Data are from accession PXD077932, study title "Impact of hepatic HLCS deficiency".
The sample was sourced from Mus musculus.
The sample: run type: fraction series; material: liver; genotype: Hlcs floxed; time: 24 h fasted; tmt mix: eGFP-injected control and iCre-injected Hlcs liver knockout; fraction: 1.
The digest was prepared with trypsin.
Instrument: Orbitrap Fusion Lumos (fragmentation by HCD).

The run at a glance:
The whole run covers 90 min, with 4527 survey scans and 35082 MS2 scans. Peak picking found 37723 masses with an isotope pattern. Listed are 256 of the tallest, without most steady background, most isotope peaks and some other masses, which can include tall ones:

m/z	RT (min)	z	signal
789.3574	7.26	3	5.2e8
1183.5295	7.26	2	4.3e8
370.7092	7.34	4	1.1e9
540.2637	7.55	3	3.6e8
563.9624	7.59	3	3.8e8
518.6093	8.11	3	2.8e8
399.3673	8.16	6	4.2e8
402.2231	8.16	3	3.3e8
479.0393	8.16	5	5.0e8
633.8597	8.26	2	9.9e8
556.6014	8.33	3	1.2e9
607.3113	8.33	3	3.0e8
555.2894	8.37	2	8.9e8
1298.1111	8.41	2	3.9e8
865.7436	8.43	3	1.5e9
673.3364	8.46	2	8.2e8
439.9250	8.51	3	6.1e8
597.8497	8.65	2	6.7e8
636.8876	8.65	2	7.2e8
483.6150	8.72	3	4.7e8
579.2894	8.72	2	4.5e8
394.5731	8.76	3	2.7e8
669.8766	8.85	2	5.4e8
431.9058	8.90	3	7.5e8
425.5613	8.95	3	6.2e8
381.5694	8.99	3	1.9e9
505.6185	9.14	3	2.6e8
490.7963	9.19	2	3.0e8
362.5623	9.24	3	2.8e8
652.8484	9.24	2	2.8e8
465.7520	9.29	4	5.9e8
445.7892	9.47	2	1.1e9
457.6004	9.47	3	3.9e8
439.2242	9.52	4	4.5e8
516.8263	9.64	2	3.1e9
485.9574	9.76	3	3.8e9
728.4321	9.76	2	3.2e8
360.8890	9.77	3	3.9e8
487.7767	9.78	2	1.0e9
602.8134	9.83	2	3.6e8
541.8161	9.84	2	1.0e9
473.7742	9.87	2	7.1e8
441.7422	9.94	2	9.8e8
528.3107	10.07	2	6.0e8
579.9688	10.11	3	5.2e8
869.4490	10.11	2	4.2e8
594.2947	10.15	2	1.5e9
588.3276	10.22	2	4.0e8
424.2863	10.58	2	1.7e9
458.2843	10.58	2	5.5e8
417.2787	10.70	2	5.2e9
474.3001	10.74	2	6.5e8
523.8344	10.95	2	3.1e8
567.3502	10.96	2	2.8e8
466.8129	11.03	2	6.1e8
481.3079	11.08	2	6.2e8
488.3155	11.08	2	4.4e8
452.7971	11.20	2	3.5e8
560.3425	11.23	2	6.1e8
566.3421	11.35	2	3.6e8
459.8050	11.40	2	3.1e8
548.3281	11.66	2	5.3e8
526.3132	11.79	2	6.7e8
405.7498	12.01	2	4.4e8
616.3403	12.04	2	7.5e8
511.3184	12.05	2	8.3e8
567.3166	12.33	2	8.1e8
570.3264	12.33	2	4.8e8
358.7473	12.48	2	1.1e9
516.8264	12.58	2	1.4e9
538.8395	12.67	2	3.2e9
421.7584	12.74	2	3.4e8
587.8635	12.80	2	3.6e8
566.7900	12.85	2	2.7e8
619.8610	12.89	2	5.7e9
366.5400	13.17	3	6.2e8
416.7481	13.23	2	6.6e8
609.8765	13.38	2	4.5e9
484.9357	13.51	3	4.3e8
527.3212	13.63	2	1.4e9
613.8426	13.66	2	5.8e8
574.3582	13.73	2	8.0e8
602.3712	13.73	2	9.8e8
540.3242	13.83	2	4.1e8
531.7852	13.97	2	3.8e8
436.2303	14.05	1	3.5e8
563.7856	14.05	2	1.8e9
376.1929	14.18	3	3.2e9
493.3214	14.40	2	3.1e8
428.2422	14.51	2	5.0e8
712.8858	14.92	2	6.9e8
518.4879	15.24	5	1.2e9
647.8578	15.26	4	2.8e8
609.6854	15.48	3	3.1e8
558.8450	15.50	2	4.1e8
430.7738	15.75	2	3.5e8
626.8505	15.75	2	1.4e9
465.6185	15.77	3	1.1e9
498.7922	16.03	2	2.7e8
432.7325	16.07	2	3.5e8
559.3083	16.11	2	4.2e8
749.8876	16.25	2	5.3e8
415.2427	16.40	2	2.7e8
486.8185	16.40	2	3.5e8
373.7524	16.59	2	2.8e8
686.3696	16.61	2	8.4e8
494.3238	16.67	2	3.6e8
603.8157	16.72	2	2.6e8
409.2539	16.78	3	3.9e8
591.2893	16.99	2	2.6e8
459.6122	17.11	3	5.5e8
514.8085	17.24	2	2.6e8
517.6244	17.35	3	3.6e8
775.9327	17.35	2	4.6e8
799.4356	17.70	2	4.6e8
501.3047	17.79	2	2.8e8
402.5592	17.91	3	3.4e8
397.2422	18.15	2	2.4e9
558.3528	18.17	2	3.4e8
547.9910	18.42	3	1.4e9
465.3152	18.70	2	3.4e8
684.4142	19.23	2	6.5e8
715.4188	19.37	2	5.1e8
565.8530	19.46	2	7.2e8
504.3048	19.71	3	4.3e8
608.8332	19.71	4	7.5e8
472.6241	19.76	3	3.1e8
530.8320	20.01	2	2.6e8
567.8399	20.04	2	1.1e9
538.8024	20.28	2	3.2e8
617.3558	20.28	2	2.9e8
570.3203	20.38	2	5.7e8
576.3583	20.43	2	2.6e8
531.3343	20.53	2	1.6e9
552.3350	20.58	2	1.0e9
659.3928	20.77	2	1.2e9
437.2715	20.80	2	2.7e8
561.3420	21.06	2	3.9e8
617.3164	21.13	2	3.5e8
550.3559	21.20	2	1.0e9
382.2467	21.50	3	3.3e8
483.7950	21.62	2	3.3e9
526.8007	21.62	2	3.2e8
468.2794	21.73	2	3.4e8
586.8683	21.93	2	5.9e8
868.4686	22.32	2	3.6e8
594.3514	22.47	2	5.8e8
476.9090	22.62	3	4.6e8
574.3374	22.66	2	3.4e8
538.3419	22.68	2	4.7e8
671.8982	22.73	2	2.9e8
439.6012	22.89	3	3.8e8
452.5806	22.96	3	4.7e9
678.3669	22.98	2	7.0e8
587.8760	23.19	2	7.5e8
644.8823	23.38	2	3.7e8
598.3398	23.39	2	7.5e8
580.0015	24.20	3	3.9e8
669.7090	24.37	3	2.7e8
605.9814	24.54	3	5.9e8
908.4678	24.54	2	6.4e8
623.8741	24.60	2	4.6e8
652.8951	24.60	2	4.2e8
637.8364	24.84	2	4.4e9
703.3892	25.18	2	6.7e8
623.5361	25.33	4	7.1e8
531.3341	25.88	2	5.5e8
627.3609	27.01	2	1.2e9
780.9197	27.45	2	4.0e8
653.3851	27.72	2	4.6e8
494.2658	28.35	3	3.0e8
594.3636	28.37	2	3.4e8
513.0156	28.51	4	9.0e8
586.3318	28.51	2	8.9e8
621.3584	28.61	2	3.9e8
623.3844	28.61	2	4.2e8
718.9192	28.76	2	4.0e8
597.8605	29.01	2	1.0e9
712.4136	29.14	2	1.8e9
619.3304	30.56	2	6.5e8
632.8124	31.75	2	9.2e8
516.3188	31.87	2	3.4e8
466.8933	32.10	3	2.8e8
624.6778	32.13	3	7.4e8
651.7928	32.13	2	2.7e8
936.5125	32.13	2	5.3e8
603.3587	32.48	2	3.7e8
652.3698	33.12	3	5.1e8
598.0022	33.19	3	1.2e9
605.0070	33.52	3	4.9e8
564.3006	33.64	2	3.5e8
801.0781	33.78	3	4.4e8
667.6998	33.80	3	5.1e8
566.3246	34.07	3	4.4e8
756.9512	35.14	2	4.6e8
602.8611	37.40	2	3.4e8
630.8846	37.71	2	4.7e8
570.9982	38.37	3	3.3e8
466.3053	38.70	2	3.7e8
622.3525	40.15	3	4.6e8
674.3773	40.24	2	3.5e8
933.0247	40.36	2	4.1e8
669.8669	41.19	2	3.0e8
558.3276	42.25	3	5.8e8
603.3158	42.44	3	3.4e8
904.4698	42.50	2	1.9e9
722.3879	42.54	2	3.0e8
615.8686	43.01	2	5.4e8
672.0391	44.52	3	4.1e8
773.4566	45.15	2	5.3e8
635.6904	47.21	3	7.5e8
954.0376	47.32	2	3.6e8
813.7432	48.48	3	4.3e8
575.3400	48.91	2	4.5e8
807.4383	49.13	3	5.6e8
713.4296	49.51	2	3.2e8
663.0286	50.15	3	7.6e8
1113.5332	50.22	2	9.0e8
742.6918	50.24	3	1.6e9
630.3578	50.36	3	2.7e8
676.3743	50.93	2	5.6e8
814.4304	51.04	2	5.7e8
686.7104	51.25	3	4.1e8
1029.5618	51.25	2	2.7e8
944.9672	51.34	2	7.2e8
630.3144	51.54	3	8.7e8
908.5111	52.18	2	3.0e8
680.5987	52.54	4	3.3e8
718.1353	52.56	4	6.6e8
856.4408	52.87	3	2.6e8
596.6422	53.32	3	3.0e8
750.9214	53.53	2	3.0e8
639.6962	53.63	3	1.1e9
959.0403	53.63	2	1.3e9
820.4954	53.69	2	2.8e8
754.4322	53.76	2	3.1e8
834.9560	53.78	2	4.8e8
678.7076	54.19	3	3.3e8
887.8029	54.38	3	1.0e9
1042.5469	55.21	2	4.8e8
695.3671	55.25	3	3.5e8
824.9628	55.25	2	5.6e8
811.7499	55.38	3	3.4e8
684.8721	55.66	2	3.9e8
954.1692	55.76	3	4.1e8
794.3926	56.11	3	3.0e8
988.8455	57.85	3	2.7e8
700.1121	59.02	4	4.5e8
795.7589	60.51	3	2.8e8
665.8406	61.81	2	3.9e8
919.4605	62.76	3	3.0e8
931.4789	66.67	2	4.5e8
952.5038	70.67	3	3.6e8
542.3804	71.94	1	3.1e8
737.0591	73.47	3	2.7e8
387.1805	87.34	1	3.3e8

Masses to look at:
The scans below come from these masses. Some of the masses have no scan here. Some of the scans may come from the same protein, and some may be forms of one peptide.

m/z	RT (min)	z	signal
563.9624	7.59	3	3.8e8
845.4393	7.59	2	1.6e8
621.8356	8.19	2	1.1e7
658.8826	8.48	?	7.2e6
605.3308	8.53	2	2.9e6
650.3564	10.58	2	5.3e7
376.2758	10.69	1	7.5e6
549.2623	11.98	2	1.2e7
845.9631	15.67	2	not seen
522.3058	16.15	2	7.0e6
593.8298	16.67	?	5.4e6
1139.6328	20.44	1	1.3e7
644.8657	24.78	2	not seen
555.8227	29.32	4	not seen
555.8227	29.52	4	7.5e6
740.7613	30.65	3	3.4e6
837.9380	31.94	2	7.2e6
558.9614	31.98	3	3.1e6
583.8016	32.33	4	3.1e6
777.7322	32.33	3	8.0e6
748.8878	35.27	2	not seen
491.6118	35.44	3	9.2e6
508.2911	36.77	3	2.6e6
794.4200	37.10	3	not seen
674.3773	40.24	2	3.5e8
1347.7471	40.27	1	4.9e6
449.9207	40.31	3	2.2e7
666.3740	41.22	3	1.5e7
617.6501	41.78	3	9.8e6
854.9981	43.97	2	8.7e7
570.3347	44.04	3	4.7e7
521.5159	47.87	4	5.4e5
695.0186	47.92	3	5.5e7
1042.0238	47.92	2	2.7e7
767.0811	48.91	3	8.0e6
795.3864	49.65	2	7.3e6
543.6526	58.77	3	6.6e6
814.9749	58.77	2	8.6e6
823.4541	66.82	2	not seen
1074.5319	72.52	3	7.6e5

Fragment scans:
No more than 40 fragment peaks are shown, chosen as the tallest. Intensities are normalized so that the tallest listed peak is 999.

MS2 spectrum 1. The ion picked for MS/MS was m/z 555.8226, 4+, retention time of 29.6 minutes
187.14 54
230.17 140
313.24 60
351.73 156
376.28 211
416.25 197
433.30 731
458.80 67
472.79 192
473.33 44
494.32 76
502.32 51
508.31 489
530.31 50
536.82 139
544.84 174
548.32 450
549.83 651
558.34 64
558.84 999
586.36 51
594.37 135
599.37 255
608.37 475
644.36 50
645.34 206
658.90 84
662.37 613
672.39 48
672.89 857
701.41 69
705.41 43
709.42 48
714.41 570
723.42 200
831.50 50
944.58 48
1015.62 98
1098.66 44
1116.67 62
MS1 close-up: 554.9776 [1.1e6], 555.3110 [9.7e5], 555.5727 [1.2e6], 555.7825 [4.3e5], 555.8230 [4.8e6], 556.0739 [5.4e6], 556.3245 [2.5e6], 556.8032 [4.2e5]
Possible sequences:
1) [+229.1629]-K[+229.1629]DEIATVETINN[+0.9840]GK[+229.1629] 99%
Fragment assignments: 376.28 y1; 433.30 y2; 548.32 y3; 662.37 y4; 351.73 b2++; 831.50 b3; 416.25 b3++; 944.58 b4; 472.79 b4++; 1015.62 b5; 508.31 b5++; 1116.67 b6; 558.84 b6++; 608.37 b7++; 672.89 b8++; 723.42 b9++; 530.31 y3-H2O; 644.36 y4-H2O; 645.34 y4-NH3; 1098.66 b6-H2O; 549.83 b6-H2O++; 599.37 b7-H2O++; 714.41 b9-H2O++; 230.17 intact tag

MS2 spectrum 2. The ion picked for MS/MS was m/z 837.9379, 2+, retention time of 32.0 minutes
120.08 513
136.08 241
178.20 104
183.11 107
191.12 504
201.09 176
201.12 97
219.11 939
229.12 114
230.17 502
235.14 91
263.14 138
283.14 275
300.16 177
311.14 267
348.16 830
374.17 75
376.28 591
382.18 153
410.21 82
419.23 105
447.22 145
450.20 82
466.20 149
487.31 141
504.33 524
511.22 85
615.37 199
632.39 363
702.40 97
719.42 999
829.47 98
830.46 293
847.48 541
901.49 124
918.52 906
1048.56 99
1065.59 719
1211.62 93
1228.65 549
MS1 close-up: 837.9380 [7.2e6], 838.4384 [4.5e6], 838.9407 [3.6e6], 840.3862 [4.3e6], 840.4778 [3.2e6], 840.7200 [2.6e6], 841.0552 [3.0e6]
Possible sequences:
1) FAEVYFAQSQQK[+229.1629] 99%
Fragment assignments: 376.28 y1; 504.33 y2; 632.39 y3; 719.42 y4; 847.48 y5; 918.52 y6; 1065.59 y7; 1228.65 y8; 219.11 b2; 348.16 b3; 447.22 b4; 487.31 y2-NH3; 615.37 y3-NH3; 702.40 y4-NH3; 829.47 y5-H2O; 830.46 y5-NH3; 901.49 y6-NH3; 1048.56 y7-NH3; 1211.62 y8-NH3; 191.12 a2; 419.23 a4; 201.09 int AE; 201.12 int EV-CO; 229.12 int EV; 235.14 int VY-CO; 263.14 int VY; 283.14 int YF-CO; 300.16 int AEV; 311.14 int YF; 382.18 int YFA; 410.21 int VYF; 120.08 imm. F; 136.08 imm. Y; 230.17 intact tag

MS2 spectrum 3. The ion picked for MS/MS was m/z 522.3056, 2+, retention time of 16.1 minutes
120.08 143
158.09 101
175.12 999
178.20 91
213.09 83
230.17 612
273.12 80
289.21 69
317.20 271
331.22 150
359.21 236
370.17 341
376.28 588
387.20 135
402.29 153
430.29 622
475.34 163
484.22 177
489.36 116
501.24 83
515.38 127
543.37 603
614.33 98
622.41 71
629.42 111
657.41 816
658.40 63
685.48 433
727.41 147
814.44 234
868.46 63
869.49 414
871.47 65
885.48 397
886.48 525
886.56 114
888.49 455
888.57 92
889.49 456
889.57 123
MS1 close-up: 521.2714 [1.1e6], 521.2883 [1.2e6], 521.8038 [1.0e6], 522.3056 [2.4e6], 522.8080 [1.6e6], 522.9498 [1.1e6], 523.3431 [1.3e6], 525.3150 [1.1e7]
Possible sequences:
1) [+229.1629]-SLINPDR 99%
Fragment assignments: 175.12 y1; 387.20 y3; 501.24 y4; 614.33 y5; 727.41 y6; 317.20 b1; 430.29 b2; 543.37 b3; 657.41 b4; 869.49 b6; 158.09 y1-NH3; 273.12 y2-NH3; 370.17 y3-NH3; 484.22 y4-NH3; 289.21 a1; 402.29 a2; 515.38 a3; 629.42 a4; 213.09 int PD; 230.17 intact tag

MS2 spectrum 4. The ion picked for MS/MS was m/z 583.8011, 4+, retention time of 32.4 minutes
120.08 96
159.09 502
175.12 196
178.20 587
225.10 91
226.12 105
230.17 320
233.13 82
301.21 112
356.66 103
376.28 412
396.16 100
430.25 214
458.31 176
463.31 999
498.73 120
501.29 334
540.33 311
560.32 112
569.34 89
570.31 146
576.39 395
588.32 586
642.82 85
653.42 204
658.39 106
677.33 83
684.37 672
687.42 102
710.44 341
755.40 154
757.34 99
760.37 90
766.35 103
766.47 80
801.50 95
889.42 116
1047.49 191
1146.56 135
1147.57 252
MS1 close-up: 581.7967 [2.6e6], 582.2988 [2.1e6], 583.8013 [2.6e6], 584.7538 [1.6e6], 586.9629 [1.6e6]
Possible sequences:
1) [+229.1629]-AEASWDSAVHSC[+57.0215]PQLSK[+229.1629] via the M+1 peak 99%
Fragment assignments: 376.28 y1; 463.31 y2; 576.39 y3; 801.50 y5; 301.21 b1; 430.25 b2; 501.29 b3; 588.32 b4; 889.42 b6; 1047.49 b8; 1146.56 b9; 687.42 y4-NH3; 570.31 b4-H2O; 560.32 a4; 225.10 int HS; 226.12 int PQ; 159.09 imm. W; 230.17 intact tag; 1147.57 b9 isotope

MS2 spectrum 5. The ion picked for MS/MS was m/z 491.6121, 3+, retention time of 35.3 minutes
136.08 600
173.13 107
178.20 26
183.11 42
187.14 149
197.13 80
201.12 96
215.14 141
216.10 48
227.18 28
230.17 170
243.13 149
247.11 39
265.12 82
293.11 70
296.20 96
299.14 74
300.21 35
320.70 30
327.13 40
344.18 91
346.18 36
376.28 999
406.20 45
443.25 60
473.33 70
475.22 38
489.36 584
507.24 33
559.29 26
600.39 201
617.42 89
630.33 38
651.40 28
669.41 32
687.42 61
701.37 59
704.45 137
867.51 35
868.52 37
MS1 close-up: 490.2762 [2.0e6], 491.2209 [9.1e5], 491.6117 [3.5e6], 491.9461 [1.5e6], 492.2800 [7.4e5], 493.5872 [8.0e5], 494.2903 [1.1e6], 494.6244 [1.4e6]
Possible sequences:
1) VTIEYYSQLK[+229.1629] 99%
Fragment assignments: 376.28 y1; 489.36 y2; 617.42 y3; 704.45 y4; 867.51 y5; 201.12 b2; 443.25 b4; 600.39 y3-NH3; 687.42 y4-NH3; 183.11 b2-H2O; 296.20 b3-H2O; 173.13 a2; 187.14 int TI-CO; 197.13 int TI-H2O; 215.14 int TI; 216.10 int SQ; 243.13 int IE; 265.12 int EY-CO; 293.11 int EY; 299.14 int YY-CO; 327.13 int YY; 344.18 int TIE; 406.20 int IEY; 507.24 int TIEY; 136.08 imm. Y; 230.17 intact tag; 868.52 y5 isotope

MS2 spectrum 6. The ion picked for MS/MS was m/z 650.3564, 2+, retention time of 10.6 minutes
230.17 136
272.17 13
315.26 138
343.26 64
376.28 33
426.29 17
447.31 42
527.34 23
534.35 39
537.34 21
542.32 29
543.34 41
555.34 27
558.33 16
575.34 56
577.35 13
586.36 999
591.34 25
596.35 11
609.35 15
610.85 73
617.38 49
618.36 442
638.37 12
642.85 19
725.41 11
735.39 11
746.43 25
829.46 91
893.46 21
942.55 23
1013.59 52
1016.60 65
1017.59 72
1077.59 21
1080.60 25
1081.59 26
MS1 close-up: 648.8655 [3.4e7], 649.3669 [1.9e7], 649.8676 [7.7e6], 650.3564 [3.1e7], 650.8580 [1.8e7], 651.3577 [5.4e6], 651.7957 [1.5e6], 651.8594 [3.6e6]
Possible sequences:
1) [+229.1629]-IM[+15.9949]EM[+15.9949]SAK[+229.1629] 90%
Fragment assignments: 376.28 y1; 447.31 y2; 534.35 y3; 343.26 b1; 617.38 y4-CH4SO; 746.43 y5-CH4SO; 893.46 y6-CH4SO; 426.29 b2-CH4SO; 555.34 b3-CH4SO; 315.26 a1; 591.34 a3; 618.36 p-CH4SO++; 230.17 intact tag

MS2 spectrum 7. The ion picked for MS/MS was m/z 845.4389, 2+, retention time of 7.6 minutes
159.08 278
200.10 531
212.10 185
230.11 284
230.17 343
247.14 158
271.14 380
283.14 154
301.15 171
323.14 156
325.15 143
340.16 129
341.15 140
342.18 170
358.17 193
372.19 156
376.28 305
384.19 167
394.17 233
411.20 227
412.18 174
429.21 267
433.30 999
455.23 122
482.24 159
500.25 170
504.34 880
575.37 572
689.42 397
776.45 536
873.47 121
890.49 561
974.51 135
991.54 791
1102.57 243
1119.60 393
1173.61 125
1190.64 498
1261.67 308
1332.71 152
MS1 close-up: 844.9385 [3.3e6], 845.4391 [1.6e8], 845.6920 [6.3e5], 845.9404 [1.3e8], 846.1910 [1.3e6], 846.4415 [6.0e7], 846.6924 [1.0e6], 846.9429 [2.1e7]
Possible sequences:
1) SAAQAAAQTNSNAAGK[+229.1629] 99%
Fragment assignments: 376.28 y1; 433.30 y2; 504.34 y3; 575.37 y4; 689.42 y5; 776.45 y6; 890.49 y7; 991.54 y8; 1119.60 y9; 1190.64 y10; 1261.67 y11; 1332.71 y12; 159.08 b2; 230.11 b3; 358.17 b4; 429.21 b5; 500.25 b6; 873.47 y7-NH3; 974.51 y8-NH3; 1102.57 y9-NH3; 1173.61 y10-NH3; 212.10 b3-H2O; 340.16 b4-H2O; 341.15 b4-NH3; 411.20 b5-H2O; 412.18 b5-NH3; 482.24 b6-H2O; 200.10 int AQ; 271.14 int AAQ; 283.14 int AQT-H2O; 301.15 int AQT; 342.18 int AAQA; 372.19 int AAQT; 230.17 intact tag

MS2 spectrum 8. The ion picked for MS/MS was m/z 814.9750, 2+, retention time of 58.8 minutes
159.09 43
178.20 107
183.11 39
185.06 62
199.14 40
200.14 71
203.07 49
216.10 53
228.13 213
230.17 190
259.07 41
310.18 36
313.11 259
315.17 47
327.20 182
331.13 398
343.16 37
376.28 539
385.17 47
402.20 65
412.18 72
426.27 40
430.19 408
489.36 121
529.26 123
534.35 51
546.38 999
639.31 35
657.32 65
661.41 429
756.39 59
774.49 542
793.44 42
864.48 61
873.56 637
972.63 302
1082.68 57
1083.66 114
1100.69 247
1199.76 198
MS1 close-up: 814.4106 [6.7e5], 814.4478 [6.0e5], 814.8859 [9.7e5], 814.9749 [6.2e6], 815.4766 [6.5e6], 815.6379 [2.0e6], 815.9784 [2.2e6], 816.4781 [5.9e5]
Possible sequences:
1) DSQVVQVVLDGLK[+229.1629] 99%
Fragment assignments: 376.28 y1; 489.36 y2; 546.38 y3; 661.41 y4; 774.49 y5; 873.56 y6; 972.63 y7; 1100.69 y8; 1199.76 y9; 203.07 b2; 331.13 b3; 430.19 b4; 529.26 b5; 657.32 b6; 756.39 b7; 1082.68 y8-H2O; 1083.66 y8-NH3; 185.06 b2-H2O; 313.11 b3-H2O; 412.18 b4-H2O; 639.31 b6-H2O; 402.20 a4; 199.14 int VV; 200.14 int QV-CO; 216.10 int SQ; 228.13 int QV; 315.17 int SQV; 327.20 int QVV; 426.27 int VVQV; 230.17 intact tag

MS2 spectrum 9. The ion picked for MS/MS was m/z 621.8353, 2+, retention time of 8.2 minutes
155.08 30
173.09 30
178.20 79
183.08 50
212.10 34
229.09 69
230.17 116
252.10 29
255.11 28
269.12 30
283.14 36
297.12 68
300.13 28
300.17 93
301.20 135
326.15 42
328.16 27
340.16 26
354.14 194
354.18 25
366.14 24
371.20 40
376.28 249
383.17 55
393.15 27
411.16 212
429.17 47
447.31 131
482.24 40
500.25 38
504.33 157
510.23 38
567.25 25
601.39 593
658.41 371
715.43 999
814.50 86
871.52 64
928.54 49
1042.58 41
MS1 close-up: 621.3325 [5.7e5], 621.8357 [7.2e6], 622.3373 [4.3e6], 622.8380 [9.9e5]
Possible sequences:
1) EAGGGGVGGPGAK[+229.1629] 99%
Fragment assignments: 376.28 y1; 447.31 y2; 504.33 y3; 601.39 y4; 658.41 y5; 715.43 y6; 814.50 y7; 871.52 y8; 928.54 y9; 1042.58 y11; 429.17 b6; 183.08 b2-H2O; 297.12 b4-H2O; 354.14 b5-H2O; 411.16 b6-H2O; 510.23 b7-H2O; 567.25 b8-H2O; 173.09 a2; 155.08 int GP; 212.10 int GGP; 229.09 int GGGG; 269.12 int GGPG; 283.14 int GPGA; 230.17 intact tag

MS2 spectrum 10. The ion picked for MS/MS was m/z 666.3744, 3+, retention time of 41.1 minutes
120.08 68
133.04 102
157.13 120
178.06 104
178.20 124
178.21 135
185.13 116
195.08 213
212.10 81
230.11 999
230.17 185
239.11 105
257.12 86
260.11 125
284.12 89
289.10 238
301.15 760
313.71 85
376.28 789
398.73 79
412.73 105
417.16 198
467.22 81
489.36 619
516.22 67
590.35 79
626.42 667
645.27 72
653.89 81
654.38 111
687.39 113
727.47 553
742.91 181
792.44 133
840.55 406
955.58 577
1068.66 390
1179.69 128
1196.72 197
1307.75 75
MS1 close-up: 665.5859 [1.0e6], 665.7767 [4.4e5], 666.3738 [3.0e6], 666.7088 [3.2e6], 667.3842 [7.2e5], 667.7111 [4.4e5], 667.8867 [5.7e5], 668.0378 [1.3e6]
Possible sequences:
1) TQAIVC[+57.0215]QQLDLTHLK[+229.1629] 99%
Fragment assignments: 376.28 y1; 489.36 y2; 626.42 y3; 313.71 y3++; 727.47 y4; 840.55 y5; 955.58 y6; 1068.66 y7; 1196.72 y8; 742.91 y10++; 792.44 y11++; 230.11 b2; 301.15 b3; 1179.69 y8-NH3; 590.35 y8-NH3++; 1307.75 y9-NH3; 653.89 y9-H2O++; 654.38 y9-NH3++; 212.10 b2-H2O; 284.12 b3-NH3; 157.13 int AI-CO; 185.13 int AI; 239.11 int TH; 257.12 int QQ; 260.11 int VC[+57.0215]; 289.10 int C[+57.0215]Q; 417.16 int C[+57.0215]QQ; 467.22 int DLTH; 516.22 int VC[+57.0215]QQ; 133.04 imm. C(cam); 230.17 intact tag

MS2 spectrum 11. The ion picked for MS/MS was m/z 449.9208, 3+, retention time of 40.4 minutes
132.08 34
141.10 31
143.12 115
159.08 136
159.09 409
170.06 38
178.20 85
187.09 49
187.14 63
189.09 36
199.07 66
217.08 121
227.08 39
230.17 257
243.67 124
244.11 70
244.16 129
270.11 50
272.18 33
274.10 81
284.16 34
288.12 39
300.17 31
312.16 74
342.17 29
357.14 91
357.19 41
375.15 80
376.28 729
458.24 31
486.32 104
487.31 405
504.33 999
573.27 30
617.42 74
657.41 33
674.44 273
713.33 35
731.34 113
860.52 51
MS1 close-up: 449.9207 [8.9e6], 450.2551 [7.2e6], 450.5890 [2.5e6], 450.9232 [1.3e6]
Possible sequences:
1) SADTLWGIQK[+229.1629] 99%
Fragment assignments: 376.28 y1; 504.33 y2; 617.42 y3; 674.44 y4; 860.52 y5; 487.31 y6++; 159.08 b2; 274.10 b3; 375.15 b4; 731.34 b7; 486.32 y2-H2O; 244.16 y2-NH3++; 657.41 y4-NH3; 357.14 b4-H2O; 713.33 b7-H2O; 189.09 int DT-CO; 199.07 int DT-H2O; 217.08 int DT; 244.11 int WG; 270.11 int ADT-H2O; 272.18 int LW-CO; 288.12 int ADT; 300.17 int LW; 357.19 int LWG; 458.24 int TLWG; 159.09 imm. W; 230.17 intact tag

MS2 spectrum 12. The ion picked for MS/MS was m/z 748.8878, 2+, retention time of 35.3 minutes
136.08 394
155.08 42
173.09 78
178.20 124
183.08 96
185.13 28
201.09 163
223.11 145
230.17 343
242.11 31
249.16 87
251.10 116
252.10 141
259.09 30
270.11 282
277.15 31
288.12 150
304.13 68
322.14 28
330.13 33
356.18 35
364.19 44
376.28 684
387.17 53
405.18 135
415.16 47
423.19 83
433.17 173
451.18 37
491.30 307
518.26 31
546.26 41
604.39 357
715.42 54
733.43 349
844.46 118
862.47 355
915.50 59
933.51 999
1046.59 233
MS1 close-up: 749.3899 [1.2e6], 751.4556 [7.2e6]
Possible sequences:
1) EASYIAEELDK[+229.1629] 99%
Fragment assignments: 376.28 y1; 491.30 y2; 604.39 y3; 733.43 y4; 862.47 y5; 933.51 y6; 1046.59 y7; 201.09 b2; 288.12 b3; 451.18 b4; 715.42 y4-H2O; 844.46 y5-H2O; 915.50 y6-H2O; 183.08 b2-H2O; 270.11 b3-H2O; 433.17 b4-H2O; 546.26 b5-H2O; 173.09 a2; 423.19 a4; 185.13 int IA; 223.11 int SY-CO; 249.16 int YI-CO; 251.10 int SY; 259.09 int EE; 277.15 int YI; 304.13 int ASY-H2O; 322.14 int ASY; 330.13 int AEE; 364.19 int SYI; 136.08 imm. Y; 230.17 intact tag

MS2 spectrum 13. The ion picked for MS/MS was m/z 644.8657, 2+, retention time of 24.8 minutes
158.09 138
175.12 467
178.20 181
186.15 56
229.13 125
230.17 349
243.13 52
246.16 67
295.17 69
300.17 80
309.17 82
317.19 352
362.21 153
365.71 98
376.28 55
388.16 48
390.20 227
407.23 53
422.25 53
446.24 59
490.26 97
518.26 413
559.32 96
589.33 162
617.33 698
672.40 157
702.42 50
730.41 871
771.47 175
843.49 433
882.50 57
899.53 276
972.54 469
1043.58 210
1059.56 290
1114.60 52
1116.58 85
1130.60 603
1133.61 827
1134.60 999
Possible sequences:
1) [+229.1629]-C[+57.0215]QVLLEAAR 99%
Fragment assignments: 175.12 y1; 246.16 y2; 317.19 y3; 446.24 y4; 559.32 y5; 672.40 y6; 771.47 y7; 899.53 y8; 390.20 b1; 518.26 b2; 617.33 b3; 730.41 b4; 843.49 b5; 972.54 b6; 1043.58 b7; 1114.60 b8; 158.09 y1-NH3; 229.13 y2-NH3; 300.17 y3-NH3; 882.50 y8-NH3; 362.21 a1; 490.26 a2; 589.33 a3; 702.42 a4; 243.13 int LE; 230.17 intact tag

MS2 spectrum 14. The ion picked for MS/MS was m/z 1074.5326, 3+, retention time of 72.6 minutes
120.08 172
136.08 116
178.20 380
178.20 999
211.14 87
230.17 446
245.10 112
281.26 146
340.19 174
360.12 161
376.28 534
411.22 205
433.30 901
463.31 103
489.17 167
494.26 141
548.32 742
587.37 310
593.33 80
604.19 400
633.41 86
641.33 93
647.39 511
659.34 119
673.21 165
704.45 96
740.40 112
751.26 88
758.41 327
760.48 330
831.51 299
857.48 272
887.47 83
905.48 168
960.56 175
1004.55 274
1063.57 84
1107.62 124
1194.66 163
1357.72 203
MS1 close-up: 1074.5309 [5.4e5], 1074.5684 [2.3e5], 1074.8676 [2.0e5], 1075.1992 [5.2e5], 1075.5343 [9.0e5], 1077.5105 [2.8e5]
Possible sequences:
1) VPLEATFVFPM[+15.9949]DEDSAVYSFEALVDGK[+229.1629] 95%
Fragment assignments: 376.28 y1; 433.30 y2; 548.32 y3; 647.39 y4; 760.48 y5; 831.51 y6; 960.56 y7; 1107.62 y8; 1194.66 y9; 1357.72 y10; 758.41 b7; 857.48 b8; 1004.55 b9; 593.33 b6-H2O; 740.40 b7-H2O; 211.14 int PL; 245.10 int PM[+15.9949]; 340.19 int PLE; 360.12 int PM[+15.9949]D; 411.22 int PLEA; 489.17 int PM[+15.9949]DE; 604.19 int PM[+15.9949]DED; 659.34 int PLEATF; 120.08 imm. F; 136.08 imm. Y; 230.17 intact tag

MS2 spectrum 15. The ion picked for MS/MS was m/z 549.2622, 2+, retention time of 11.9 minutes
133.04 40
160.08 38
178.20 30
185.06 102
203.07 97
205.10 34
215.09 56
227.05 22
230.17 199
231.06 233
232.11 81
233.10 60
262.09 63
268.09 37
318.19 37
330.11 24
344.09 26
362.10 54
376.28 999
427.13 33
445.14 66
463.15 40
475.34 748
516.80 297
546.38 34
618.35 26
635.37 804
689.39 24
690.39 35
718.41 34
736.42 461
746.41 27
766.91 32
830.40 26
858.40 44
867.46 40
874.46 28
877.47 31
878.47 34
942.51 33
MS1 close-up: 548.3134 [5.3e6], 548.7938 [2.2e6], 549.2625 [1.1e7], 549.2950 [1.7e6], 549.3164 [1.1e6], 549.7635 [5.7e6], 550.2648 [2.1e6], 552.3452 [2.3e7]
Possible sequences:
1) DDMTC[+57.0215]VK[+229.1629] 99%
Fragment assignments: 376.28 y1; 475.34 y2; 635.37 y3; 736.42 y4; 867.46 y5; 231.06 b2; 362.10 b3; 463.15 b4; 618.35 y3-NH3; 718.41 y4-H2O; 344.09 b3-H2O; 445.14 b4-H2O; 203.07 a2; 205.10 int MT-CO; 215.09 int MT-H2O; 233.10 int MT; 262.09 int TC[+57.0215]; 133.04 imm. C(cam); 230.17 intact tag

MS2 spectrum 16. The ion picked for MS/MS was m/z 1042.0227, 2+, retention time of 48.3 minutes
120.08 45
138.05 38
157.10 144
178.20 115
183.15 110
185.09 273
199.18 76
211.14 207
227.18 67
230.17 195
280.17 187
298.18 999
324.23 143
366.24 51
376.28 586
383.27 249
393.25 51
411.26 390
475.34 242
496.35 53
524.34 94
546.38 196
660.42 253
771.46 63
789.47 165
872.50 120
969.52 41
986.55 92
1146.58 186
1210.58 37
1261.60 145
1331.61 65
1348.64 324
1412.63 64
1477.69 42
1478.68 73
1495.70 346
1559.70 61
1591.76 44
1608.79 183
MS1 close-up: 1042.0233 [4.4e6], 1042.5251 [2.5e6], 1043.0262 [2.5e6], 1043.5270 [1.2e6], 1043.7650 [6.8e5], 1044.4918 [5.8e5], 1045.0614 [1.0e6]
Possible sequences:
1) SPLIIFSDC[+57.0215]NM[+15.9949]ENAVK[+229.1629] 99%
Fragment assignments: 376.28 y1; 475.34 y2; 546.38 y3; 660.42 y4; 789.47 y5; 1210.58 y8; 1412.63 y10; 1559.70 y11; 185.09 b2; 298.18 b3; 411.26 b4; 524.34 b5; 771.46 y5-H2O; 872.50 y6-CH4SO; 986.55 y7-CH4SO; 1146.58 y8-CH4SO; 1261.60 y9-CH4SO; 1348.64 y10-CH4SO; 1495.70 y11-CH4SO; 1608.79 y12-CH4SO; 280.17 b3-H2O; 393.25 b4-H2O; 157.10 a2; 383.27 a4; 496.35 a5; 183.15 int PL-CO; 199.18 int LI-CO; 211.14 int PL; 227.18 int LI; 324.23 int PLI; 120.08 imm. F; 230.17 intact tag

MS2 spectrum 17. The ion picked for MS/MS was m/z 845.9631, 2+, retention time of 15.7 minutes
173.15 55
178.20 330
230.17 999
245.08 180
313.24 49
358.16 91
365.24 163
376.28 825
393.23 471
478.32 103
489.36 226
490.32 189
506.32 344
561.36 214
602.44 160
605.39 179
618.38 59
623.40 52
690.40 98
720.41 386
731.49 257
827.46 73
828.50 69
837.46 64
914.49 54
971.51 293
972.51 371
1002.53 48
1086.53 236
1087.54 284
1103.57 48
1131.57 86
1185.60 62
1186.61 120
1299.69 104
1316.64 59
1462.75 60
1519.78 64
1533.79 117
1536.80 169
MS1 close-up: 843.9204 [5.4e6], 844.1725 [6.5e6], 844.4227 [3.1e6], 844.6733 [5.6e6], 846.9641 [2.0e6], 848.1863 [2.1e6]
Possible sequences:
1) [+229.1629]-YIVN[+0.9840]GSHEANK[+229.1629] 99%
Fragment assignments: 376.28 y1; 490.32 y2; 561.36 y3; 690.40 y4; 827.46 y5; 914.49 y6; 971.51 y7; 1086.53 y8; 1185.60 y9; 393.23 b1; 506.32 b2; 605.39 b3; 720.41 b4; 365.24 a1; 478.32 a2; 230.17 intact tag; 1087.54 y8 isotope

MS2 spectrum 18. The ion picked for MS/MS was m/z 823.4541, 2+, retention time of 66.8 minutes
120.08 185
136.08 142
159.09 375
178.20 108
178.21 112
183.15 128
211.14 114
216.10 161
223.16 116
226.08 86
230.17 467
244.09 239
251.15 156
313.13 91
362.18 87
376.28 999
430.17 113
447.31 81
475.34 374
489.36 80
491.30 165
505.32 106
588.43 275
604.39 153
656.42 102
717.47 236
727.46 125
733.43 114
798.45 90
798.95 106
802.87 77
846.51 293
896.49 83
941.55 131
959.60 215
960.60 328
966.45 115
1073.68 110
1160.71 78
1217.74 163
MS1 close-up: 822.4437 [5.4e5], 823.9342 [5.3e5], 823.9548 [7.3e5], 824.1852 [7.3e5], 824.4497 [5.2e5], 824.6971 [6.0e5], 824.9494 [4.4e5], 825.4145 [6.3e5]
Possible sequences:
1) NEWGSLLEELVK[+229.1629] 99%
Fragment assignments: 376.28 y1; 475.34 y2; 588.43 y3; 717.47 y4; 846.51 y5; 959.60 y6; 244.09 b2; 430.17 b3; 226.08 b2-H2O; 216.10 a2; 159.09 imm. W; 230.17 intact tag

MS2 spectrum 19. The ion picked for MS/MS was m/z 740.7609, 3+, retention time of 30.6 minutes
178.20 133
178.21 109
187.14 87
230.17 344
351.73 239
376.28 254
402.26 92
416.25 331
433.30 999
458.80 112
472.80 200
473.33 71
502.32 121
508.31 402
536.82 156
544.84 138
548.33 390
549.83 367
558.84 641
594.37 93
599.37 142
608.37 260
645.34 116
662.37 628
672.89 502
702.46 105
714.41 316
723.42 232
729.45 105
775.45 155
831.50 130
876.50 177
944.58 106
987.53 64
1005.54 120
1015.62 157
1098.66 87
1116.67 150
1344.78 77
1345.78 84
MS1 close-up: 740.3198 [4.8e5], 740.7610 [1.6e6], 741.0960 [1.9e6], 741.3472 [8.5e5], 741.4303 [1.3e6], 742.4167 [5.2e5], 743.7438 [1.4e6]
Same neutral mass as scan 1, at another charge. Shared peaks include that scan's b6++, b7++, b8++, b9++, y1, y2, y3 and y4.
Possible sequences:
1) [+229.1629]-K[+229.1629]DEIATVETINN[+0.9840]GK[+229.1629] 99%
Fragment assignments: 376.28 y1; 433.30 y2; 548.33 y3; 662.37 y4; 775.45 y5; 876.50 y6; 1005.54 y7; 702.46 b2; 351.73 b2++; 831.50 b3; 416.25 b3++; 944.58 b4; 472.80 b4++; 1015.62 b5; 508.31 b5++; 1116.67 b6; 558.84 b6++; 608.37 b7++; 1344.78 b8; 672.89 b8++; 723.42 b9++; 645.34 y4-NH3; 987.53 y7-H2O; 1098.66 b6-H2O; 549.83 b6-H2O++; 599.37 b7-H2O++; 714.41 b9-H2O++; 230.17 intact tag; 1345.78 b8 isotope

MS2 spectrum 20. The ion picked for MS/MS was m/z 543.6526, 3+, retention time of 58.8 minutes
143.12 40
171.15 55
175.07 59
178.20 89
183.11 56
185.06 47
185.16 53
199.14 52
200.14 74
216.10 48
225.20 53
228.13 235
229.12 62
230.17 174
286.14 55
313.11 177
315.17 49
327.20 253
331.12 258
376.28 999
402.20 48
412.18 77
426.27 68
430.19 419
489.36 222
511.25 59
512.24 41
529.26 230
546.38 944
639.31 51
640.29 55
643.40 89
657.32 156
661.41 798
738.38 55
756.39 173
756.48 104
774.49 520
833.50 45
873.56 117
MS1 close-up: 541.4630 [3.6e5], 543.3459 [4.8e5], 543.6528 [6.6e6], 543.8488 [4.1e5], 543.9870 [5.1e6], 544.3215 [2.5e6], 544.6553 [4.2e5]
Same neutral mass as scan 8, in a different charge state and at about the same time. Shared peaks include that scan's b6, b7, y1, y2, y3, y4, y5 and y6.
Possible sequences:
1) DSQVVQVVLDGLK[+229.1629] 99%
Fragment assignments: 376.28 y1; 489.36 y2; 546.38 y3; 661.41 y4; 774.49 y5; 873.56 y6; 331.12 b3; 430.19 b4; 529.26 b5; 657.32 b6; 756.39 b7; 643.40 y4-H2O; 756.48 y5-H2O; 185.06 b2-H2O; 313.11 b3-H2O; 412.18 b4-H2O; 511.25 b5-H2O; 512.24 b5-NH3; 639.31 b6-H2O; 640.29 b6-NH3; 738.38 b7-H2O; 175.07 a2; 402.20 a4; 171.15 int VV-CO; 199.14 int VV; 200.14 int QV-CO; 216.10 int SQ; 228.13 int QV; 229.12 int LD; 286.14 int LDG; 315.17 int SQV; 327.20 int QVV; 426.27 int VVQV; 230.17 intact tag

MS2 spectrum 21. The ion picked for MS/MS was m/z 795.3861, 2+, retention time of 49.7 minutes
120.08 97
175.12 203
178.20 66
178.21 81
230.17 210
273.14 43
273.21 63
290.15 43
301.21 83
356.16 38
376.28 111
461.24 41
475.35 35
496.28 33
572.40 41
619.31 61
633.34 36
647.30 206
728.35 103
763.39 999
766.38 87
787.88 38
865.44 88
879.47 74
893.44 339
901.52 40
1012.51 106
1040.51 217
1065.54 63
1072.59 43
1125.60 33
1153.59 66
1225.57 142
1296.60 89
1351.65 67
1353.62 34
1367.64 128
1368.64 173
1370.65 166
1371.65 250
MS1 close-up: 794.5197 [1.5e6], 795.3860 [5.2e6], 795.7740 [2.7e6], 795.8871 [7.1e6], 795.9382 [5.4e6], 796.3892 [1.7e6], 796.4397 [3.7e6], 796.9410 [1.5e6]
Possible sequences:
1) [+229.1629]-AC[+57.0215]GEFVFLM[+15.9949]DR 99%
Fragment assignments: 175.12 y1; 290.15 y2; 301.21 b1; 461.24 b2; 647.30 b4; 893.44 b6; 1040.51 b7; 1153.59 b8; 633.34 y5-CH4SO; 879.47 y7-CH4SO; 1065.54 y9-CH4SO; 1225.57 y10-CH4SO; 1351.65 b10-CH4SO; 273.21 a1; 619.31 a4; 865.44 a6; 1012.51 a7; 1125.60 a8; 763.39 p-CH4SO++; 120.08 imm. F; 230.17 intact tag

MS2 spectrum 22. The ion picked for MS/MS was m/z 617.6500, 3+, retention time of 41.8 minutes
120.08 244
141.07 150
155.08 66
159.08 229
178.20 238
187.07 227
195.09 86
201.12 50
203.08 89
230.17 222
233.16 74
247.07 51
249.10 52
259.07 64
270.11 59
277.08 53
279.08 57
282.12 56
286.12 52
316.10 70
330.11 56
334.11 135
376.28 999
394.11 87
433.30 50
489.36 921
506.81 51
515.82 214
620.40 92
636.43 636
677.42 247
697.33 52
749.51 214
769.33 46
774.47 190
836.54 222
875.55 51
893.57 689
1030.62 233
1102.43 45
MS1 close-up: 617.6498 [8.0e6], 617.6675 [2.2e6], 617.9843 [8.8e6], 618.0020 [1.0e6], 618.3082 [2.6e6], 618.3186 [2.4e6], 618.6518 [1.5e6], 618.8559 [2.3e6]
Possible sequences:
1) GEM[+15.9949]MDLQHGSLFLK[+229.1629] 98%
Fragment assignments: 376.28 y1; 489.36 y2; 636.43 y3; 749.51 y4; 836.54 y5; 893.57 y6; 1030.62 y7; 515.82 y7++; 187.07 b2; 334.11 b3; 1102.43 b10; 875.55 y6-H2O; 506.81 y7-H2O++; 270.11 b3-CH4SO; 316.10 b3-H2O; 159.08 a2; 195.09 int HG; 201.12 int SL; 247.07 int MD; 259.07 int EM[+15.9949]-H2O; 277.08 int EM[+15.9949]; 279.08 int M[+15.9949]M; 282.12 int HGS; 394.11 int M[+15.9949]MD; 120.08 imm. F; 230.17 intact tag

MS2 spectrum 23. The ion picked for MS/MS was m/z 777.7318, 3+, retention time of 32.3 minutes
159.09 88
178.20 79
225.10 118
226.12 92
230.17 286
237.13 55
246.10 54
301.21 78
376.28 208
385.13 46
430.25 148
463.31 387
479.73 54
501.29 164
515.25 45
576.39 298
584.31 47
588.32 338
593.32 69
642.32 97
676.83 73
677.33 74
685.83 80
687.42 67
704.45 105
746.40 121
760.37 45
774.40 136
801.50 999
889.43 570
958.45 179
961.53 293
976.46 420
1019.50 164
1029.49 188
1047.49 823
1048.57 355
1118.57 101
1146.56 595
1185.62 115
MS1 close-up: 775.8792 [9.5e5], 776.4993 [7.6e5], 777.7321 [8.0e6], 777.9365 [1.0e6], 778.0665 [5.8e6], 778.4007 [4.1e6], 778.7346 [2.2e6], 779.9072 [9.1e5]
Possible sequences:
1) [+229.1629]-AEASWDSAVHSC[+57.0215]PQLSK[+229.1629] 99%
Fragment assignments: 376.28 y1; 463.31 y2; 576.39 y3; 704.45 y4; 801.50 y5; 961.53 y6; 1048.57 y7; 1185.62 y8; 593.32 y8++; 301.21 b1; 430.25 b2; 501.29 b3; 588.32 b4; 774.40 b5; 889.43 b6; 976.46 b7; 1047.49 b8; 1146.56 b9; 642.32 b10++; 685.83 b11++; 687.42 y4-NH3; 584.31 y8-H2O++; 958.45 b7-H2O; 1029.49 b8-H2O; 676.83 b11-H2O++; 746.40 a5; 1019.50 a8; 1118.57 a9; 225.10 int HS; 226.12 int PQ; 237.13 int VH; 385.13 int HSC[+57.0215]; 159.09 imm. W; 230.17 intact tag; 677.33 b11-H2O++ isotope

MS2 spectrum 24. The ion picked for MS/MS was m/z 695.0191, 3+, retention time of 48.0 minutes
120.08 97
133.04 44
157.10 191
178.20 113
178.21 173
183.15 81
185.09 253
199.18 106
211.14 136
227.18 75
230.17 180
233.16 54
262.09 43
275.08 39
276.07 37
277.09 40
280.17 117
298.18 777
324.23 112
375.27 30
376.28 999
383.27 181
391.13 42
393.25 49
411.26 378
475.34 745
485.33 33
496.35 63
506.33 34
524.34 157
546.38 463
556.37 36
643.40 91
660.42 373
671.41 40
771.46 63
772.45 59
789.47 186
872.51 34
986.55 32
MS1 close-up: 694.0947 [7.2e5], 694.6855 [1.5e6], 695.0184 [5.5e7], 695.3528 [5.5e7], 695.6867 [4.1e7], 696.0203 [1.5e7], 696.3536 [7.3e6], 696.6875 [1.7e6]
The same neutral mass as scan 16, in a different charge state and at about the same time. Recurring here: that scan's b3, b4, b5, y1, y2, y3, y4 and y5.
Possible sequences:
1) SPLIIFSDC[+57.0215]NM[+15.9949]ENAVK[+229.1629] 99%
Fragment assignments: 376.28 y1; 475.34 y2; 546.38 y3; 660.42 y4; 789.47 y5; 185.09 b2; 298.18 b3; 411.26 b4; 524.34 b5; 671.41 b6; 643.40 y4-NH3; 771.46 y5-H2O; 772.45 y5-NH3; 872.51 y6-CH4SO; 986.55 y7-CH4SO; 280.17 b3-H2O; 393.25 b4-H2O; 506.33 b5-H2O; 157.10 a2; 383.27 a4; 496.35 a5; 183.15 int PL-CO; 199.18 int LI-CO; 211.14 int PL; 227.18 int LI; 262.09 int NM[+15.9949]; 275.08 int C[+57.0215]N; 276.07 int DC[+57.0215]; 277.09 int M[+15.9949]E; 324.23 int PLI; 391.13 int NM[+15.9949]E; 120.08 imm. F; 133.04 imm. C(cam); 230.17 intact tag

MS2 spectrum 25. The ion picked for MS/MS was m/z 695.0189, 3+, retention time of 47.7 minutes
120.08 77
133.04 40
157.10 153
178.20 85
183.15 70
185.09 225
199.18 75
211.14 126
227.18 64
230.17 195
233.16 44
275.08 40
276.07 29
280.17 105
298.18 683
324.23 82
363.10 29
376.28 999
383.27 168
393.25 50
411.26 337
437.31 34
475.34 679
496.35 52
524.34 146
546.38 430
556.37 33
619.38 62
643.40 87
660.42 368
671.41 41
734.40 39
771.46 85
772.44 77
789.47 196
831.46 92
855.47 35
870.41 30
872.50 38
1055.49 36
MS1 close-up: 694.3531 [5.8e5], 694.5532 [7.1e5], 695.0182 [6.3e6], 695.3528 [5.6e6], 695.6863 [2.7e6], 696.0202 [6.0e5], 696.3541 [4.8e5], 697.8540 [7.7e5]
Same precursor as scan 24 and at about the same time. The peaks in common include that scan's b4, b5, b6, y1, y2, y3, y4 and y5.
Possible sequences:
1) SPLIIFSDC[+57.0215]NM[+15.9949]ENAVK[+229.1629] 99%
Fragment assignments: 376.28 y1; 475.34 y2; 546.38 y3; 660.42 y4; 789.47 y5; 185.09 b2; 298.18 b3; 411.26 b4; 524.34 b5; 671.41 b6; 643.40 y4-NH3; 771.46 y5-H2O; 772.44 y5-NH3; 872.50 y6-CH4SO; 280.17 b3-H2O; 393.25 b4-H2O; 157.10 a2; 383.27 a4; 496.35 a5; 183.15 int PL-CO; 199.18 int LI-CO; 211.14 int PL; 227.18 int LI; 275.08 int C[+57.0215]N; 276.07 int DC[+57.0215]; 324.23 int PLI; 363.10 int SDC[+57.0215]; 437.31 int PLII; 120.08 imm. F; 133.04 imm. C(cam); 230.17 intact tag

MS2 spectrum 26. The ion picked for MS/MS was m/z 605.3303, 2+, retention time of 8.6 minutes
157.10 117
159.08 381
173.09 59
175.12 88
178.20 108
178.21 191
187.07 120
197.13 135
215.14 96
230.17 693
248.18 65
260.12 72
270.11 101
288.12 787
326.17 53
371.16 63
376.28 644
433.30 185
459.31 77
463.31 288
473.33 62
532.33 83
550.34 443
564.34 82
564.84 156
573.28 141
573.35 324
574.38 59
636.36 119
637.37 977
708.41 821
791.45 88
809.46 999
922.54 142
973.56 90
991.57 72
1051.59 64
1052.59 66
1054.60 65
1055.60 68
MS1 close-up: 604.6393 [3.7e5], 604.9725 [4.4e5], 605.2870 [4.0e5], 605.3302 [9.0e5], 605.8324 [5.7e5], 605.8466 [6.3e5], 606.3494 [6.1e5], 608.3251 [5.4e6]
Possible sequences:
1) TGEITASSSK[+229.1629] 99%
Fragment assignments: 376.28 y1; 463.31 y2; 550.34 y3; 637.37 y4; 708.41 y5; 809.46 y6; 922.54 y7; 1051.59 y8; 159.08 b2; 288.12 b3; 573.28 b6; 532.33 y3-H2O; 791.45 y6-H2O; 270.11 b3-H2O; 260.12 a3; 173.09 int TA; 187.07 int GE; 197.13 int IT-H2O; 215.14 int IT; 230.17 intact tag; 1052.59 y8 isotope

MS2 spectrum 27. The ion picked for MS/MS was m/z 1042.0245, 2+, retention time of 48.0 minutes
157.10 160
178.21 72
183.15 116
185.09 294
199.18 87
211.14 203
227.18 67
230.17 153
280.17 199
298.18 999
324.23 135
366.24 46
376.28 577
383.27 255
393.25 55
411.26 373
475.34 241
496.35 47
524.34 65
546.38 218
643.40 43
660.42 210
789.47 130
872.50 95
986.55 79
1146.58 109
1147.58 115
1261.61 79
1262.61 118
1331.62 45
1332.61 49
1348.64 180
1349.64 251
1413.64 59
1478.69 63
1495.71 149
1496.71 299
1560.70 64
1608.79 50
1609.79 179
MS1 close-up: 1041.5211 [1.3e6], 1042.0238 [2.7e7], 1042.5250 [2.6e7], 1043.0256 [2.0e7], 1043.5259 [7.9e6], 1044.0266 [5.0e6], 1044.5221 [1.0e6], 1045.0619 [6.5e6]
Same neutral mass as scan 25, in a different charge state and at about the same time. Recurring here: that scan's b3, b4, b5, y1, y2, y3, y4 and y5.
Possible sequences:
1) SPLIIFSDC[+57.0215]NM[+15.9949]ENAVK[+229.1629] 99%
Fragment assignments: 376.28 y1; 475.34 y2; 546.38 y3; 660.42 y4; 789.47 y5; 185.09 b2; 298.18 b3; 411.26 b4; 524.34 b5; 643.40 y4-NH3; 872.50 y6-CH4SO; 986.55 y7-CH4SO; 1146.58 y8-CH4SO; 1261.61 y9-CH4SO; 1348.64 y10-CH4SO; 1495.71 y11-CH4SO; 1608.79 y12-CH4SO; 280.17 b3-H2O; 393.25 b4-H2O; 157.10 a2; 383.27 a4; 496.35 a5; 183.15 int PL-CO; 199.18 int LI-CO; 211.14 int PL; 227.18 int LI; 324.23 int PLI; 230.17 intact tag; 1147.58 y8-CH4SO isotope; 1262.61 y9-CH4SO isotope; 1349.64 y10-CH4SO isotope

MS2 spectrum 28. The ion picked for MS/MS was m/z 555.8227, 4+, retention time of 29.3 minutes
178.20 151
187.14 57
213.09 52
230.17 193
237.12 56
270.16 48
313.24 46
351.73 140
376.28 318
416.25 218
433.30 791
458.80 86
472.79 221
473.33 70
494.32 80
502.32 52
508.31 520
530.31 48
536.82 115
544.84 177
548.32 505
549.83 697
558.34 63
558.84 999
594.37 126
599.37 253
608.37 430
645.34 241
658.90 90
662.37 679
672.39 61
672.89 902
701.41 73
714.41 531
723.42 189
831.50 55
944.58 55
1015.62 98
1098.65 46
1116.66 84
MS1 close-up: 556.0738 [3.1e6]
The same precursor as scan 1 and at about the same time. Shared peaks include scan 1's b6++, b7++, b8++, b9++, y1, y2, y3 and y4.
Possible sequences:
1) [+229.1629]-K[+229.1629]DEIATVETINN[+0.9840]GK[+229.1629] 99%
Fragment assignments: 376.28 y1; 433.30 y2; 548.32 y3; 662.37 y4; 351.73 b2++; 831.50 b3; 416.25 b3++; 944.58 b4; 472.79 b4++; 1015.62 b5; 508.31 b5++; 1116.66 b6; 558.84 b6++; 608.37 b7++; 672.89 b8++; 723.42 b9++; 530.31 y3-H2O; 645.34 y4-NH3; 1098.65 b6-H2O; 549.83 b6-H2O++; 599.37 b7-H2O++; 714.41 b9-H2O++; 230.17 intact tag

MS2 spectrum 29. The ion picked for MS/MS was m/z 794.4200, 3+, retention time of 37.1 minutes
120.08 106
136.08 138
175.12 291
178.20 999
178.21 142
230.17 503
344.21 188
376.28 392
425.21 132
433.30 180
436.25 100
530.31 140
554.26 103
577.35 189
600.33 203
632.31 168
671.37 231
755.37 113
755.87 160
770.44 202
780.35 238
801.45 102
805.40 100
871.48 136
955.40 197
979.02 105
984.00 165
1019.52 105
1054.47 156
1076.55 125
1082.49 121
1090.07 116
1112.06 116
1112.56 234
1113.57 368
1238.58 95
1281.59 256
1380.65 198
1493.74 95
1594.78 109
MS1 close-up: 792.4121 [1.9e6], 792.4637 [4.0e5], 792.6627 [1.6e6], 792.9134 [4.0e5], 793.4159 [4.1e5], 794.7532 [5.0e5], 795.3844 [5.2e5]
Possible sequences:
1) [+229.1629]-NAGQAVTIVAQYRPEEYSR 99%
Fragment assignments: 175.12 y1; 425.21 y3; 554.26 y4; 780.35 y6; 984.00 y17++; 1019.52 y18++; 344.21 b1; 600.33 b4; 671.37 b5; 770.44 b6; 871.48 b7; 801.45 b13++; 979.02 b16++; 1082.49 y8-NH3; 1281.59 y10-NH3; 1380.65 y11-NH3; 1493.74 y12-NH3; 1594.78 y13-NH3; 136.08 imm. Y; 230.17 intact tag

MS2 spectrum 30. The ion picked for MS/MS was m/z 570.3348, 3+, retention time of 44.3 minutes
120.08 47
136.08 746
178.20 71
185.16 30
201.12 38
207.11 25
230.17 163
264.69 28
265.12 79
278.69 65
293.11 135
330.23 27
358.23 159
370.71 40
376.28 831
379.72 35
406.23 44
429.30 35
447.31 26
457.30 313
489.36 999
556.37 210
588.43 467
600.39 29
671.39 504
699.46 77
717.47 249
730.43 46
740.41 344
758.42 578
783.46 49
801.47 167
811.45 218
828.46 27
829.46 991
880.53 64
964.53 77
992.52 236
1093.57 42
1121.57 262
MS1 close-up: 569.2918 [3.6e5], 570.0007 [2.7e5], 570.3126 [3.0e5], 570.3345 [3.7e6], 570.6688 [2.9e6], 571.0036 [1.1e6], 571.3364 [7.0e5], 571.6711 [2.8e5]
Possible sequences:
1) [+229.1629]-QVVDSAYEVIK[+229.1629] 99%
Fragment assignments: 376.28 y1; 489.36 y2; 588.43 y3; 717.47 y4; 880.53 y5; 358.23 b1; 457.30 b2; 556.37 b3; 671.39 b4; 758.42 b5; 829.46 b6; 992.52 b7; 1121.57 b8; 699.46 y4-H2O; 740.41 b5-H2O; 811.45 b6-H2O; 330.23 a1; 429.30 a2; 730.43 a5; 801.47 a6; 964.53 a7; 1093.57 a8; 265.12 int YE-CO; 293.11 int YE; 136.08 imm. Y; 230.17 intact tag

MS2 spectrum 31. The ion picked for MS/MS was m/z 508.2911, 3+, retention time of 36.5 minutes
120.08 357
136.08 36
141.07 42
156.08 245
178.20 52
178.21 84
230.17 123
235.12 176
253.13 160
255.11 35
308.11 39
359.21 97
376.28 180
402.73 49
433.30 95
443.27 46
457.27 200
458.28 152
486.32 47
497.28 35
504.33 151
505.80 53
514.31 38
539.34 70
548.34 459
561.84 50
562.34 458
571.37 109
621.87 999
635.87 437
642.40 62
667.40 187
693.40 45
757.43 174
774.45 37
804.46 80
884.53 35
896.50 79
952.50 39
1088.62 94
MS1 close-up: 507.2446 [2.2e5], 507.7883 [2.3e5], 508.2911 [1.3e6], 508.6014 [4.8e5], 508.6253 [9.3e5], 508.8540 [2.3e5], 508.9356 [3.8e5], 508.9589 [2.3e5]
Possible sequences:
1) [+229.1629]-EVLADRPLFPH 99%
Fragment assignments: 156.08 y1; 253.13 y2; 952.50 y8; 359.21 b1; 458.28 b2; 571.37 b3; 642.40 b4; 757.43 b5; 457.27 b6++; 505.80 b7++; 562.34 b8++; 635.87 b9++; 235.12 y2-H2O; 896.50 b6-NH3; 497.28 b7-NH3++; 514.31 int RPLF; 120.08 imm. F; 230.17 intact tag

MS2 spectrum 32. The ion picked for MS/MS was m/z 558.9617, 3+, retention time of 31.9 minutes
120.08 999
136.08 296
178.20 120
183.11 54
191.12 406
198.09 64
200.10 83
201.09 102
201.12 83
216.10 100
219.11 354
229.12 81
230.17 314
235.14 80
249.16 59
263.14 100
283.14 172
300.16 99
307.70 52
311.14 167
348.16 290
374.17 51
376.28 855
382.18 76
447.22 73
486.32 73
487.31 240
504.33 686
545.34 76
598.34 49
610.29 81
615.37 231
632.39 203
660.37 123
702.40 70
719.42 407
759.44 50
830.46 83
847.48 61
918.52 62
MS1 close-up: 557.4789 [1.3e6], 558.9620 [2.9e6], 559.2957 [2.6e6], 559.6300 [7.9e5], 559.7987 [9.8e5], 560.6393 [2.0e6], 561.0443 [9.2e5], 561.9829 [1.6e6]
The same neutral mass as scan 2, in a different charge state and at about the same time. The peaks in common include scan 2's b3, b4, y1, y2, y3, y4, y5 and y6.
Possible sequences:
1) FAEVYFAQSQQK[+229.1629] 99%
Fragment assignments: 376.28 y1; 504.33 y2; 632.39 y3; 719.42 y4; 847.48 y5; 918.52 y6; 219.11 b2; 348.16 b3; 447.22 b4; 610.29 b5; 486.32 y2-H2O; 487.31 y2-NH3; 615.37 y3-NH3; 702.40 y4-NH3; 830.46 y5-NH3; 191.12 a2; 198.09 int QS-H2O; 200.10 int AQ; 201.09 int AE; 201.12 int EV-CO; 216.10 int QS; 229.12 int EV; 235.14 int VY-CO; 263.14 int VY; 283.14 int YF-CO; 300.16 int AEV; 311.14 int YF; 382.18 int YFA; 120.08 imm. F; 136.08 imm. Y; 230.17 intact tag

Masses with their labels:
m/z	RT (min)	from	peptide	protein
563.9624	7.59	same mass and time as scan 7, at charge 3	SAAQAAAQTNSNAAGK[+229.1629]	Serbp1
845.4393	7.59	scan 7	SAAQAAAQTNSNAAGK[+229.1629]	Serbp1
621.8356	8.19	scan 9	EAGGGGVGGPGAK[+229.1629]	Serbp1
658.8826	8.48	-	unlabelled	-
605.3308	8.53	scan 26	TGEITASSSK[+229.1629]	Nploc4
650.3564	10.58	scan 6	[+229.1629]-IM[+15.9949]EM[+15.9949]SAK[+229.1629]	Aldh9a1
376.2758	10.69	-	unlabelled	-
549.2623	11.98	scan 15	DDMTC[+57.0215]VK[+229.1629]	Aldh9a1
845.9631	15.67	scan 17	[+229.1629]-YIVN[+0.9840]GSHEANK[+229.1629]	Eif5
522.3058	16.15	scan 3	[+229.1629]-SLINPDR	Abce1
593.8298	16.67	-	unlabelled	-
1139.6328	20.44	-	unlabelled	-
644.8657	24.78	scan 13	[+229.1629]-C[+57.0215]QVLLEAAR	Aldh9a1
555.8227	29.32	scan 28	[+229.1629]-K[+229.1629]DEIATVETINN[+0.9840]GK[+229.1629]	Aldh9a1
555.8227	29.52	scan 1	[+229.1629]-K[+229.1629]DEIATVETINN[+0.9840]GK[+229.1629]	Aldh9a1
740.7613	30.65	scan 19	[+229.1629]-K[+229.1629]DEIATVETINN[+0.9840]GK[+229.1629]	Aldh9a1
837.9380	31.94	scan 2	FAEVYFAQSQQK[+229.1629]	Mlec
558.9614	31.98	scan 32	FAEVYFAQSQQK[+229.1629]	Mlec
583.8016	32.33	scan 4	[+229.1629]-AEASWDSAVHSC[+57.0215]PQLSK[+229.1629] via the M+1 peak	Kif13b
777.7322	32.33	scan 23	[+229.1629]-AEASWDSAVHSC[+57.0215]PQLSK[+229.1629]	Kif13b
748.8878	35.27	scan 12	EASYIAEELDK[+229.1629]	Kif13b
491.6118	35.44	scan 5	VTIEYYSQLK[+229.1629]	Aldh9a1
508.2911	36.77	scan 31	[+229.1629]-EVLADRPLFPH	Hnrnpu
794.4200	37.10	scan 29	[+229.1629]-NAGQAVTIVAQYRPEEYSR	Dlg1
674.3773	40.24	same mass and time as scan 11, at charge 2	SADTLWGIQK[+229.1629]	Ldha
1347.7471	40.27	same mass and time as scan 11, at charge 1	SADTLWGIQK[+229.1629]	Ldha
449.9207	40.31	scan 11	SADTLWGIQK[+229.1629]	Ldha
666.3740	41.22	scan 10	TQAIVC[+57.0215]QQLDLTHLK[+229.1629]	Abce1
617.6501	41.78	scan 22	GEM[+15.9949]MDLQHGSLFLK[+229.1629]	Ldha
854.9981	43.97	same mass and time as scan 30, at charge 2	[+229.1629]-QVVDSAYEVIK[+229.1629]	Ldha
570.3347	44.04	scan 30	[+229.1629]-QVVDSAYEVIK[+229.1629]	Ldha
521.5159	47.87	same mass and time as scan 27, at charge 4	SPLIIFSDC[+57.0215]NM[+15.9949]ENAVK[+229.1629]	Aldh9a1
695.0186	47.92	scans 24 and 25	SPLIIFSDC[+57.0215]NM[+15.9949]ENAVK[+229.1629]	Aldh9a1
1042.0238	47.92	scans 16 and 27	SPLIIFSDC[+57.0215]NM[+15.9949]ENAVK[+229.1629]	Aldh9a1
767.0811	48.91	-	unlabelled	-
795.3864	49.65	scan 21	[+229.1629]-AC[+57.0215]GEFVFLM[+15.9949]DR	Vwa5a
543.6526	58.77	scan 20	DSQVVQVVLDGLK[+229.1629]	Kpna3
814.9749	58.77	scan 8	DSQVVQVVLDGLK[+229.1629]	Kpna3
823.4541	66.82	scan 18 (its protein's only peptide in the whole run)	NEWGSLLEELVK[+229.1629]	Pfkl (rests on one peptide)
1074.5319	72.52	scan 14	VPLEATFVFPM[+15.9949]DEDSAVYSFEALVDGK[+229.1629]	Vwa5a

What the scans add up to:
- Scans 1, 5, 6, 13, 15, 16, 19, 24, 25, 27 and 28: 6 peptides of 4-trimethylaminobutyraldehyde dehydrogenase (Aldh9a1, Q9JLJ2). These scans cover residues 74-82, 88-101, 240-246, 259-274, 383-389 and 472-481 of its 494 residues.
- Scans 3 and 10: 2 peptides of ATP-binding cassette sub-family E member 1 (Abce1, P61222). These scans cover residues 196-210 and 261-267 of its 599 residues.
- Scans 4, 12 and 23: 2 peptides of Kinesin family member 13B (Kif13b, A0A286YCV9). These scans cover residues 699-709 and 1222-1238 of its 1847 residues.
- Scans 7 and 9: 2 peptides of SERPINE1 mRNA-binding protein 1 (Serbp1, Q9CY58). These scans cover residues 40-68 of its 407 residues.
- Scans 11, 22 and 30: 3 peptides of L-lactate dehydrogenase A chain (Ldha, P06151). These scans cover residues 60-73, 233-243 and 319-328 of its 332 residues.
- Scans 14 and 21: 2 peptides of von Willebrand factor A domain-containing protein 5A (Vwa5a, Q99KC8). These scans cover residues 45-71 and 278-288 of its 793 residues.